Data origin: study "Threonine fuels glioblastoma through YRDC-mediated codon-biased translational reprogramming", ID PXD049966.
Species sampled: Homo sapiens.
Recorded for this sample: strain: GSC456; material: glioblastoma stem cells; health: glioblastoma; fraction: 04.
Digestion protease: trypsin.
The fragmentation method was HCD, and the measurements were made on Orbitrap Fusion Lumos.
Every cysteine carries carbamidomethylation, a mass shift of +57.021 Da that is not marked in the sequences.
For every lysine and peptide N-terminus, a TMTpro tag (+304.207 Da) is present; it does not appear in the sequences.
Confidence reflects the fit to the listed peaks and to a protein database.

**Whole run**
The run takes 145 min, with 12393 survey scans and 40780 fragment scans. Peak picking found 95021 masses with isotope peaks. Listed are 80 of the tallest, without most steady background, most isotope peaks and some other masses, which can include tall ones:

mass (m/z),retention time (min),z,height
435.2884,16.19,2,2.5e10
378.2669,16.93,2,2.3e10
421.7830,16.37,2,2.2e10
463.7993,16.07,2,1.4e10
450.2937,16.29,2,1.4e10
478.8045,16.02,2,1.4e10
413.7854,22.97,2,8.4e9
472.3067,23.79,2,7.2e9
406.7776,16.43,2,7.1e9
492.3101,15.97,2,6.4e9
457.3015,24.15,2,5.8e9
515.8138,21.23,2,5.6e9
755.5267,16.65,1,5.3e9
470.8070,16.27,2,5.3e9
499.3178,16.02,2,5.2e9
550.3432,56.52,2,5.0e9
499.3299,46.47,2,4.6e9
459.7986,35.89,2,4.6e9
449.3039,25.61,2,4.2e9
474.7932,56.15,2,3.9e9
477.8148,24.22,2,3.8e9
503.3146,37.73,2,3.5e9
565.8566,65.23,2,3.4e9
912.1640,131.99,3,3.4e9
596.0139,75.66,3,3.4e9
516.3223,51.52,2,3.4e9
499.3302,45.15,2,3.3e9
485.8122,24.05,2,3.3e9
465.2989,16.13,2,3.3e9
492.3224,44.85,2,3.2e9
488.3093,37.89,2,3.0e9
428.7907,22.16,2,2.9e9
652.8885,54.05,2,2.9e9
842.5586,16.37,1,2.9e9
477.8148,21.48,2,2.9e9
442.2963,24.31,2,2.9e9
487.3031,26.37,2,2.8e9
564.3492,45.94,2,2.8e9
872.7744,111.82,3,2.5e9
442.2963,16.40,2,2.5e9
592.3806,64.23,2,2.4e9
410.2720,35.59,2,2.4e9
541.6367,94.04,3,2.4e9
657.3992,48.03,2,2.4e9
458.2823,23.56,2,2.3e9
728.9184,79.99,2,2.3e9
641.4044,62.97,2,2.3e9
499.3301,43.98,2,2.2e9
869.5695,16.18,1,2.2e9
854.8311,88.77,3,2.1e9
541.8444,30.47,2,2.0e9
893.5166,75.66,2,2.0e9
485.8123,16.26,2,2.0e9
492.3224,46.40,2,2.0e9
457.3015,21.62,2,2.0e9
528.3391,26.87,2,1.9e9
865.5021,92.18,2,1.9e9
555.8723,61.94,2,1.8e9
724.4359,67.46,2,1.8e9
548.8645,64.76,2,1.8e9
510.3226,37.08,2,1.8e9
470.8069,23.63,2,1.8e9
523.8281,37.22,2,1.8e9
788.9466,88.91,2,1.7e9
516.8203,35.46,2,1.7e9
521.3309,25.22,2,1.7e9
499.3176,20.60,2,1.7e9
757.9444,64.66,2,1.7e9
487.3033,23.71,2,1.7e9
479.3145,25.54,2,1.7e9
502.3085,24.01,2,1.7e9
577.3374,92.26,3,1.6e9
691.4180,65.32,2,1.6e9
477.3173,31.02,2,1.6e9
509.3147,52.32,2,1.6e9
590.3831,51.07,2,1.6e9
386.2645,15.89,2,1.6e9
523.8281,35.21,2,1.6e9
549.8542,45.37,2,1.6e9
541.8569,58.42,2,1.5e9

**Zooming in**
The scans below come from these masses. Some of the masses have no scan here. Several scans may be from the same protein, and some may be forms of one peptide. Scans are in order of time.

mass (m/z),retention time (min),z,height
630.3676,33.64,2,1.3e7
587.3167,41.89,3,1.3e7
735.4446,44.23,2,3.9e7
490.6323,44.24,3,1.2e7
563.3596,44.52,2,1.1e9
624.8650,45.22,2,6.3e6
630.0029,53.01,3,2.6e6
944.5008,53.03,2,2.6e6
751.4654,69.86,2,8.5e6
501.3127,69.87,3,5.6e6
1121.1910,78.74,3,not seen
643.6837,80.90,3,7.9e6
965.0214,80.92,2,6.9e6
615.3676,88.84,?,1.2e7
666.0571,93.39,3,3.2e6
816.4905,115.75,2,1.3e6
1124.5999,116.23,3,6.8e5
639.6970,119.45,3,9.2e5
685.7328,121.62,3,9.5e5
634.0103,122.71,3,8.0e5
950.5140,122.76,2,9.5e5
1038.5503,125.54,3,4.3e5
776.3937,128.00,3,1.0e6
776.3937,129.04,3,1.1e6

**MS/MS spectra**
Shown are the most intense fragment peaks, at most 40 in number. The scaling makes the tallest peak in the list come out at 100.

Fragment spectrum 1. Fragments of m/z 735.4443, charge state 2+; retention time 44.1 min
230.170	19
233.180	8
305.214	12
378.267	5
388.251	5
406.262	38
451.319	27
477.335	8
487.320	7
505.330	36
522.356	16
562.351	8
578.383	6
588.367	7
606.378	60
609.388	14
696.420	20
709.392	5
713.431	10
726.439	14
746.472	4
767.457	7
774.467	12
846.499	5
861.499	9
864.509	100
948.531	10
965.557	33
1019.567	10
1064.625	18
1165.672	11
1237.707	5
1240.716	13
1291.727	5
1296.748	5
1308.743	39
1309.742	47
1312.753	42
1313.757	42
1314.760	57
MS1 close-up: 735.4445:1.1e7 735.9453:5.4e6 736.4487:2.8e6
Suggested sequence: TVTPASSAK, probability 99%
Interpreted peaks: 451.319 [y1], 522.356 [y2], 609.388 [y3], 696.420 [y4], 767.457 [y5], 864.509 [y6], 965.557 [y7], 1064.625 [y8], 406.262 [b1], 505.330 [b2], 606.378 [b3], 774.467 [b5], 861.499 [b6], 948.531 [b7], 1019.567 [b8], 846.499 [y6-H2O], 487.320 [b2-H2O], 588.367 [b3-H2O], 378.267 [a1], 477.335 [a2], 578.383 [a3], 746.472 [a5], 726.439 [parent-H2O^2], 305.214 [intact tag]

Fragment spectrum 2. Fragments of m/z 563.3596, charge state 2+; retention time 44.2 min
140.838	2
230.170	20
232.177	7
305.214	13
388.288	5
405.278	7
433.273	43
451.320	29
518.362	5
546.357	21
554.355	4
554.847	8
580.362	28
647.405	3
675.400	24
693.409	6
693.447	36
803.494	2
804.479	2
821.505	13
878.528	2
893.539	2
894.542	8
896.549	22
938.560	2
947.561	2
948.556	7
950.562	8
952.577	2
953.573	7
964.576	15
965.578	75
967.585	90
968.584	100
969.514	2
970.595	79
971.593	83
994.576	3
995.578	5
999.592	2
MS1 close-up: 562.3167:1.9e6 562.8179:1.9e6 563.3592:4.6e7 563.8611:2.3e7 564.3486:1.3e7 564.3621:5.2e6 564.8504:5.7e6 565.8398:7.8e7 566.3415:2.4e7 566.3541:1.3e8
Suggested sequence: none found

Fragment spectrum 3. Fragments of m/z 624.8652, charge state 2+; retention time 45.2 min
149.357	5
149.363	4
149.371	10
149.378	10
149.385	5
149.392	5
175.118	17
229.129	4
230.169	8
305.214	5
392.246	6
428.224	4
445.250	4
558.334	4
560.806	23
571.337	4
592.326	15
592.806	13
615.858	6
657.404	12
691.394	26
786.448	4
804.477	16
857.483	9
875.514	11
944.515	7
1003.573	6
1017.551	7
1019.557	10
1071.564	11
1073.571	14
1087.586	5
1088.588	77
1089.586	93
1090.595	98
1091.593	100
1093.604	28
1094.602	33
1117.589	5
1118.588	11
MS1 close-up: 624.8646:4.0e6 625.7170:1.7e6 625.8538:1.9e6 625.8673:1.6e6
Suggested sequence: SAEVIAQAR, probability 99%
Interpreted peaks: 175.118 [y1], 445.250 [y4], 558.334 [y5], 657.404 [y6], 786.448 [y7], 857.483 [y8], 392.246 [b1], 592.326 [b3], 691.394 [b4], 804.477 [b5], 875.514 [b6], 1003.573 [b7], 229.129 [y2-NH3], 428.224 [y4-NH3], 615.858 [parent-H2O^2], 305.214 [intact tag]

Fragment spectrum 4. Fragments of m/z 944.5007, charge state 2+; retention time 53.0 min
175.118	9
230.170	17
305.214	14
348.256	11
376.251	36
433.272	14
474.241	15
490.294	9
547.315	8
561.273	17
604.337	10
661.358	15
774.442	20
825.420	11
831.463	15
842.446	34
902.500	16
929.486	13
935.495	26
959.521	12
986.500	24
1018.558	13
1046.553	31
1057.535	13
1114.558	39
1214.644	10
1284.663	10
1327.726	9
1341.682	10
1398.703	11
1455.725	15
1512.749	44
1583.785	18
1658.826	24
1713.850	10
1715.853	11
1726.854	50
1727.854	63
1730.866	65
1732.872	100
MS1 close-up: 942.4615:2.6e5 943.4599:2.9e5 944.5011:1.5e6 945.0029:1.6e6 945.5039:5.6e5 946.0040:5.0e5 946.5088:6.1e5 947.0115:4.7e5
Suggested sequence: AGGGGGLGAGSPALSGGQGR, probability 99%
Interpreted peaks: 175.118 [y1], 474.241 [y5], 561.273 [y6], 842.446 [y9], 929.486 [y10], 986.500 [y11], 1057.535 [y12], 1114.558 [y13], 1284.663 [y15], 1341.682 [y16], 1398.703 [y17], 1455.725 [y18], 1512.749 [y19], 376.251 [b1], 433.272 [b2], 490.294 [b3], 547.315 [b4], 604.337 [b5], 661.358 [b6], 774.442 [b7], 831.463 [b8], 902.500 [b9], 959.521 [b10], 1046.553 [b11], 1214.644 [b13], 1327.726 [b14], 825.420 [y9-NH3], 348.256 [a1], 1018.558 [a11], 935.495 [parent-H2O^2], 305.214 [intact tag]

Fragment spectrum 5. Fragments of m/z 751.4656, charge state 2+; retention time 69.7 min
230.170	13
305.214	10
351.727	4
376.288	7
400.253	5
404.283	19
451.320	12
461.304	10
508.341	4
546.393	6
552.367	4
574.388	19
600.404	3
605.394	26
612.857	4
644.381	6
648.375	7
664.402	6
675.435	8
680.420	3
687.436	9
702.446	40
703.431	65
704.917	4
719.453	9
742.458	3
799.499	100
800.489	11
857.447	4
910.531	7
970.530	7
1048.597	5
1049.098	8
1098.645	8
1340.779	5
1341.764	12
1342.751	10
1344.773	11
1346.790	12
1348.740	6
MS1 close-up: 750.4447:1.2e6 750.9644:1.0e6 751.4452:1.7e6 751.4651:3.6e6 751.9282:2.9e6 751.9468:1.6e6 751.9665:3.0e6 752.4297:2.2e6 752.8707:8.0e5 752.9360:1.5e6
Suggested sequence: VGLEPPPGK, probability 99%
Interpreted peaks: 451.320 [y1], 508.341 [y2], 605.394 [y3], 702.446 [y4], 351.727 [y4^2], 799.499 [y5], 400.253 [y5^2], 1098.645 [y8], 404.283 [b1], 461.304 [b2], 574.388 [b3], 703.431 [b4], 800.489 [b5], 910.531 [y6-H2O], 376.288 [a1], 546.393 [a3], 675.435 [a4], 742.458 [parent-H2O^2], 305.214 [intact tag]

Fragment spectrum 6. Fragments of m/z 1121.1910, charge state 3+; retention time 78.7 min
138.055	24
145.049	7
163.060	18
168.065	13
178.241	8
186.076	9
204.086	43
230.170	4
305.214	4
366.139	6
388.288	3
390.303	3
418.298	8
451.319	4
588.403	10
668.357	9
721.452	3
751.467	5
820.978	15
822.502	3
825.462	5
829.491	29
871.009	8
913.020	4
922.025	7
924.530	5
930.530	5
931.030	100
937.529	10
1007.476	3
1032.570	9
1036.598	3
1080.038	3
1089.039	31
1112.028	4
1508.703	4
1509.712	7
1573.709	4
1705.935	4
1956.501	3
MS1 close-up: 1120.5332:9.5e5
Suggested sequence: LGIYADVGN(+1702.58)K via the M+1 peak, probability 90%
Interpreted peaks: 451.319 [y1], 721.452 [y4], 418.298 [b1], 588.403 [b3], 751.467 [b4], 822.502 [b5], 937.529 [b6], 1036.598 [b7], 390.303 [a1], 138.055 [ox HexNAc fragment], 168.065 [ox HexNAc-2H2O], 186.076 [ox HexNAc-H2O], 204.086 [ox HexNAc], 366.139 [ox HexHexNAc], 829.491 [Y0^2], 931.030 [Y1^2], 1032.570 [Y2^2], 305.214 [intact tag]

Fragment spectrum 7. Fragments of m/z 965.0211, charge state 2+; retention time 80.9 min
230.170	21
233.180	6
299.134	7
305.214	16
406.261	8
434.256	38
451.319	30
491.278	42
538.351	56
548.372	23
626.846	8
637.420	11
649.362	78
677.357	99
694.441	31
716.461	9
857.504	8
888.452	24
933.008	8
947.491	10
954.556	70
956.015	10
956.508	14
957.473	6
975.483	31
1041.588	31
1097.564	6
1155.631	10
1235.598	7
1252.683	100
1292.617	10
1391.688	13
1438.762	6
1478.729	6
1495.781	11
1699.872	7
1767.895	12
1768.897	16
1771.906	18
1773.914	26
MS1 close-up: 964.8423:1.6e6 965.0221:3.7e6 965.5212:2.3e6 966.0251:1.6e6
Suggested sequence: EGWPNSPYGVSK, probability 99%
Interpreted peaks: 451.319 [y1], 538.351 [y2], 637.420 [y3], 694.441 [y4], 857.504 [y5], 954.556 [y6], 1041.588 [y7], 1155.631 [y8], 1252.683 [y9], 626.846 [y9^2], 1438.762 [y10], 1495.781 [y11], 434.256 [b1], 491.278 [b2], 677.357 [b3], 888.452 [b5], 975.483 [b6], 1235.598 [b8], 1292.617 [b9], 1391.688 [b10], 1478.729 [b11], 957.473 [b6-H2O], 406.261 [a1], 649.362 [a3], 947.491 [a6], 956.015 [parent-H2O^2], 956.508 [parent-NH3^2], 299.134 [int PNS], 305.214 [intact tag]

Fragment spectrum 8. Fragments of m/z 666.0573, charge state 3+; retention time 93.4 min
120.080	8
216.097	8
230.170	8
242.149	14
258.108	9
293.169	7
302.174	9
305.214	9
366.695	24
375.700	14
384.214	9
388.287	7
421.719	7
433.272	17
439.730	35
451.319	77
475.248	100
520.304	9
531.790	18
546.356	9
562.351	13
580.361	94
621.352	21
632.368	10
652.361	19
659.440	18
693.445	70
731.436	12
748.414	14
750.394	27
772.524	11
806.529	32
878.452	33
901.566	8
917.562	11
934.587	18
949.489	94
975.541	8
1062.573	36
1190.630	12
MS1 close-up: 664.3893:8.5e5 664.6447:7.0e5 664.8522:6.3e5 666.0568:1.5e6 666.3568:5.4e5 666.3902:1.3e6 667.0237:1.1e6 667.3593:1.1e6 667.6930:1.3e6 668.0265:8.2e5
Suggested sequence: QSTEQAIQLLEK, probability 99%
Interpreted peaks: 451.319 [y1], 580.361 [y2], 693.445 [y3], 806.529 [y4], 934.587 [y5], 433.272 [b1], 520.304 [b2], 621.352 [b3], 750.394 [b4], 878.452 [b5], 949.489 [b6], 1062.573 [b7], 1190.630 [b8], 562.351 [y2-H2O], 917.562 [y5-NH3], 242.149 [int IQ], 258.108 [int EQ], 305.214 [intact tag]

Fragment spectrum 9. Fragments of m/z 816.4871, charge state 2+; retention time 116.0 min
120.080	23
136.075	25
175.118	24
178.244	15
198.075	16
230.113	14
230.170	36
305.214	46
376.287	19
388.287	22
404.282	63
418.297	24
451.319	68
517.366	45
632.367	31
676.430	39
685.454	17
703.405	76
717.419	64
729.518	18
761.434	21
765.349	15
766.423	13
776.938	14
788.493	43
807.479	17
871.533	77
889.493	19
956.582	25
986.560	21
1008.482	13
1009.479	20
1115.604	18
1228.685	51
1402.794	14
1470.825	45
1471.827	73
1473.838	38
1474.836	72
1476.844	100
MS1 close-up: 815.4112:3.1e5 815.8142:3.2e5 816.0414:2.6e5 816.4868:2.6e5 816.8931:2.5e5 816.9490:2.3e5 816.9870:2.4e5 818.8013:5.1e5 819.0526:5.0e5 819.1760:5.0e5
Suggested sequence: VLEDQLTQILR, probability 99%
Interpreted peaks: 175.118 [y1], 871.533 [y7], 986.560 [y8], 1115.604 [y9], 1228.685 [y10], 404.282 [b1], 517.366 [b2], 761.434 [b4], 889.493 [b5], 376.287 [a1], 807.479 [parent-H2O^2], 305.214 [intact tag]

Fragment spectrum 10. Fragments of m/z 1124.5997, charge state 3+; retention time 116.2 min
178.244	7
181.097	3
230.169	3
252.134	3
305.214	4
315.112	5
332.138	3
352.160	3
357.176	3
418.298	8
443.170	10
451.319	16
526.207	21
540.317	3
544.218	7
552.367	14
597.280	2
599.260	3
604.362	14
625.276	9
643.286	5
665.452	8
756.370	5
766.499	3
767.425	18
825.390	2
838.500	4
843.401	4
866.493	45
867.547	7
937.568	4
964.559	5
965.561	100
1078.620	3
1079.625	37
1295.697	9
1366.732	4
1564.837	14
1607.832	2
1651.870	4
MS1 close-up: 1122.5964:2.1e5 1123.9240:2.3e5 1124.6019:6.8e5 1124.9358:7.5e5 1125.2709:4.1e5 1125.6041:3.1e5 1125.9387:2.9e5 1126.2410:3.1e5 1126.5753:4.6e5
Suggested sequence: LADYVVPGCQTVLSPTASEPDTTLTK, probability 99%
Interpreted peaks: 451.319 [y1], 552.367 [y2], 665.452 [y3], 766.499 [y4], 867.547 [y5], 1079.625 [y7], 540.317 [y7^2], 1295.697 [y9], 1366.732 [y10], 1564.837 [y12], 1651.870 [y13], 418.298 [b1], 604.362 [b3], 767.425 [b4], 866.493 [b5], 965.561 [b6], 1607.832 [b12], 964.559 [y6-H2O], 838.500 [a5], 937.568 [a6], 315.112 [int PGC], 357.176 [int SPTA], 443.170 [int PGCQ], 544.218 [int PGCQT], 643.286 [int PGCQTV], 305.214 [intact tag]

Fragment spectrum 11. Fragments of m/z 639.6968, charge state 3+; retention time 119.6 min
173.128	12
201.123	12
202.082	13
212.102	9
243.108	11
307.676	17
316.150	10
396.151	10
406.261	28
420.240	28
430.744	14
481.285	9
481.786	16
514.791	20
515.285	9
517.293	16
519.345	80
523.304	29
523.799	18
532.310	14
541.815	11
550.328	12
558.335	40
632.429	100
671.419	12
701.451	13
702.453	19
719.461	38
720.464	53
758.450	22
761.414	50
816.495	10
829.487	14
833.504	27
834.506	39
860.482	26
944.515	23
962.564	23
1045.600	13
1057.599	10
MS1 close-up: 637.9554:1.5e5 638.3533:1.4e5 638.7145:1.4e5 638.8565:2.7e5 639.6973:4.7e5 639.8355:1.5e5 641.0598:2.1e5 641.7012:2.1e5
Suggested sequence: DPPFVLDASLGVINR, probability 99%
Interpreted peaks: 558.335 [y5], 671.419 [y6], 758.450 [y7], 829.487 [y8], 944.515 [y9], 1057.599 [y10], 420.240 [b1], 517.293 [b2], 761.414 [b4], 860.482 [b5]

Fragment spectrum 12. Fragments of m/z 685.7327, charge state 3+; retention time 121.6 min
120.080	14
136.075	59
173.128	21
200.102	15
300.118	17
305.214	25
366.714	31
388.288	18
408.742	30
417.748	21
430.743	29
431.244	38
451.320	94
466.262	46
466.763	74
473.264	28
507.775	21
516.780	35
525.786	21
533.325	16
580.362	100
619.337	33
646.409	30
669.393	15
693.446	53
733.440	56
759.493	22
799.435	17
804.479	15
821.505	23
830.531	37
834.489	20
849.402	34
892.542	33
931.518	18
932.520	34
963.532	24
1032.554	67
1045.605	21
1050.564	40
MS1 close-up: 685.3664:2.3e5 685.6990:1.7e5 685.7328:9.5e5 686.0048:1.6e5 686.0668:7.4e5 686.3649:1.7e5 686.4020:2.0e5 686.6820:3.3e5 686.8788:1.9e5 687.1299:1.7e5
Suggested sequence: IDSLTESIAQLEK, probability 99%
Interpreted peaks: 451.320 [y1], 580.362 [y2], 693.446 [y3], 821.505 [y4], 892.542 [y5], 533.325 [b2], 733.440 [b4], 834.489 [b5], 963.532 [b6], 1050.564 [b7], 804.479 [y4-NH3], 1032.554 [b7-H2O], 200.102 [int AQ], 305.214 [intact tag]

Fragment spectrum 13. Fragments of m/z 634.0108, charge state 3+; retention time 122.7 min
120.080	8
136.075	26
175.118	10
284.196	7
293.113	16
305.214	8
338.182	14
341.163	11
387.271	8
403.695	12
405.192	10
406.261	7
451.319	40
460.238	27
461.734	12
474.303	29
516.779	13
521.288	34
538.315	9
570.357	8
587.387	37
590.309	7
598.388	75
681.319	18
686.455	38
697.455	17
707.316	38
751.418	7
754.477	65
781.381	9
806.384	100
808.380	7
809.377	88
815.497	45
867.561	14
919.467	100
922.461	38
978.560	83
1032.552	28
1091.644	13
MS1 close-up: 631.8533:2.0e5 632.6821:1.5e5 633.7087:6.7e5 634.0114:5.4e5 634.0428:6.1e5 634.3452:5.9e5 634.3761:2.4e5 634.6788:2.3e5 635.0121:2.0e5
Suggested sequence: TDCQIYEVLSVIR, probability 99%
Interpreted peaks: 175.118 [y1], 387.271 [y3], 474.303 [y4], 587.387 [y5], 686.455 [y6], 815.497 [y7], 978.560 [y8], 1091.644 [y9], 406.261 [b1], 521.288 [b2], 681.319 [b3], 809.377 [b4], 922.461 [b5], 570.357 [y5-NH3], 781.381 [a4], 293.113 [int YE], 136.075 [immonium Y], 305.214 [intact tag]

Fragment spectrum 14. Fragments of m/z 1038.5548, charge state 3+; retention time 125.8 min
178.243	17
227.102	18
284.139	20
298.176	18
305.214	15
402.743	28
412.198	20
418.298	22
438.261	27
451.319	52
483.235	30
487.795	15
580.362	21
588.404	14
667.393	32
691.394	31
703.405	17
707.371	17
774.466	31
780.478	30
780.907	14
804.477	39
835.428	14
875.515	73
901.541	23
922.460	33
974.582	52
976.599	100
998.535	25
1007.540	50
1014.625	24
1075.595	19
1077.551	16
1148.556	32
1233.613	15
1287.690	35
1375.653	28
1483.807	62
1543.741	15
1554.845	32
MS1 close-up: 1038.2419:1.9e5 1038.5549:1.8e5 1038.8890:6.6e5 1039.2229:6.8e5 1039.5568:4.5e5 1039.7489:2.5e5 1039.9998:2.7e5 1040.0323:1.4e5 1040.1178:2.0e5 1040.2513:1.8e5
Suggested sequence: CLEAGSPEPEPAPWQALPVLSEK, probability 90%
Interpreted peaks: 451.319 [y1], 580.362 [y2], 667.393 [y3], 780.478 [y4], 976.599 [y6], 707.371 [b3], 835.428 [b5], 922.460 [b6], 1148.556 [b8], 412.198 [int PWQ], 483.235 [int APWQ], 305.214 [intact tag]

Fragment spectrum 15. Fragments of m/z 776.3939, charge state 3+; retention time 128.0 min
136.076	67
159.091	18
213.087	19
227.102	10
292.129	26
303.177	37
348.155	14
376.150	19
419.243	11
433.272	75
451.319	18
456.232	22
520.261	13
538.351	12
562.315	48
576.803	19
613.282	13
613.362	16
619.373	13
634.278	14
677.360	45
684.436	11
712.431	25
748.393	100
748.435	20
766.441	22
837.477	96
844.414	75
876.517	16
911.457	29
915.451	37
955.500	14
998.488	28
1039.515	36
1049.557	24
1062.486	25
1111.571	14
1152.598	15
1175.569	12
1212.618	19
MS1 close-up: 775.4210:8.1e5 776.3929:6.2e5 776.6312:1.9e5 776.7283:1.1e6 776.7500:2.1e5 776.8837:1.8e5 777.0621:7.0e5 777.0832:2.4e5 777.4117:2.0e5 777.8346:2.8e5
Suggested sequence: DAAWYQLLM(+15.99)APLSEDQR, probability 99%
Interpreted peaks: 303.177 [y2], 634.278 [y5], 844.414 [y7], 915.451 [y8], 1062.486 [y9], 1175.569 [y10], 562.315 [b3], 748.393 [b4], 911.457 [b5], 1039.515 [b6], 1152.598 [b7], 998.488 [y9-CH4SO], 1111.571 [y10-CH4SO], 292.129 [int YQ], 136.076 [immonium Y], 159.091 [immonium W]

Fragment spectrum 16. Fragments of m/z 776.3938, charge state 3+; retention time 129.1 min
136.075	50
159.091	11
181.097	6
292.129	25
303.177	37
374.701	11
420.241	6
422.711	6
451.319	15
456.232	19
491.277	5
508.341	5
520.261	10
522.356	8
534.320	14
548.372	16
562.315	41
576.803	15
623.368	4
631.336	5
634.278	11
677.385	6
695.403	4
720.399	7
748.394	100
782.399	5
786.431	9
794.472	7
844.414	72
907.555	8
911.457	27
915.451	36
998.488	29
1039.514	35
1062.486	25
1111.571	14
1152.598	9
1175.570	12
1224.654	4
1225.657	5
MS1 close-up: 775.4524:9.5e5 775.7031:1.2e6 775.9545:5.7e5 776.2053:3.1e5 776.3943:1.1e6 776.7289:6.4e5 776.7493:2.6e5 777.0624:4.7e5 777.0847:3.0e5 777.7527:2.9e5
The same precursor as scan 15. Shared peaks include scan 15's b6, b7, y2, y5, y7, y8, y9 and y10.
Suggested sequence: DAAWYQLLM(+15.99)APLSEDQR, probability 99%
Interpreted peaks: 303.177 [y2], 634.278 [y5], 844.414 [y7], 422.711 [y7^2], 915.451 [y8], 1062.486 [y9], 1175.570 [y10], 420.241 [b1], 491.277 [b2], 562.315 [b3], 748.394 [b4], 911.457 [b5], 1039.514 [b6], 1152.598 [b7], 998.488 [y9-CH4SO], 1111.571 [y10-CH4SO], 1224.654 [y11-CH4SO], 534.320 [a3], 720.399 [a4], 292.129 [int YQ], 136.075 [immonium Y], 159.091 [immonium W], 1225.657 [y11-CH4SO 13C]

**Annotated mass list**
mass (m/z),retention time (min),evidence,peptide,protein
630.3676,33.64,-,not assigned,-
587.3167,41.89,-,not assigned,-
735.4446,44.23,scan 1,TVTPASSAK,DPYSL2
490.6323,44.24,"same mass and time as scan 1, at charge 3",TVTPASSAK,DPYSL2
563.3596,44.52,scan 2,not assigned,-
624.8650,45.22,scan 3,SAEVIAQAR,DPYSL2
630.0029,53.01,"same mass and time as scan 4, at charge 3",AGGGGGLGAGSPALSGGQGR,RAB12
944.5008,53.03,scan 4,AGGGGGLGAGSPALSGGQGR,RAB12
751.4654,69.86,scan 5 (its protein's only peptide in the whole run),VGLEPPPGK,NTPCR (rests on one peptide)
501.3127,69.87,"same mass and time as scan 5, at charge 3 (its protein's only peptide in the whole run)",VGLEPPPGK,NTPCR (rests on one peptide)
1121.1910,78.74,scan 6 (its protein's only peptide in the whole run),LGIYADVGN(+1702.58)K via the M+1 peak,GLA (rests on one peptide)
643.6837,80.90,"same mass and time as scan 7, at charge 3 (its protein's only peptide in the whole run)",EGWPNSPYGVSK,CBR3 (rests on one peptide)
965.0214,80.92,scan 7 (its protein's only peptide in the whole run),EGWPNSPYGVSK,CBR3 (rests on one peptide)
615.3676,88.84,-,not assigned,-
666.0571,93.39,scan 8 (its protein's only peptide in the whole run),QSTEQAIQLLEK,IDS (rests on one peptide)
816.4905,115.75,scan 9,VLEDQLTQILR,HECTD4
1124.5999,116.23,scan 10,LADYVVPGCQTVLSPTASEPDTTLTK,HECTD4
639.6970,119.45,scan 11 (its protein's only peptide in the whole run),DPPFVLDASLGVINR,MTMR2 (rests on one peptide)
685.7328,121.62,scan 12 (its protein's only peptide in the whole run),IDSLTESIAQLEK,PIBF1 (rests on one peptide)
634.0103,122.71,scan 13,TDCQIYEVLSVIR,DPYSL2
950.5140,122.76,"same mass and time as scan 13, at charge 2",TDCQIYEVLSVIR,DPYSL2
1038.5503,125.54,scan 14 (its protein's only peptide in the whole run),CLEAGSPEPEPAPWQALPVLSEK,ADAT3 (rests on one peptide)
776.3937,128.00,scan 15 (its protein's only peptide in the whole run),DAAWYQLLM(+15.99)APLSEDQR,IPO8 (rests on one peptide)
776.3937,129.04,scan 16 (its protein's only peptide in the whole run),DAAWYQLLM(+15.99)APLSEDQR,IPO8 (rests on one peptide)

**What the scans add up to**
- Scans 1, 3 and 13: 3 peptides of Dihydropyrimidinase-related protein 2 (DPYSL2, Q16555). These scans cover residues 177-189, 260-268 and 512-520 of its 572 residues.
- Scans 9 and 10: 2 peptides of Probable E3 ubiquitin-protein ligase HECTD4 (HECTD4, Q9Y4D8). These scans cover residues 1480-1505 and 3308-3318 of its 3996 residues.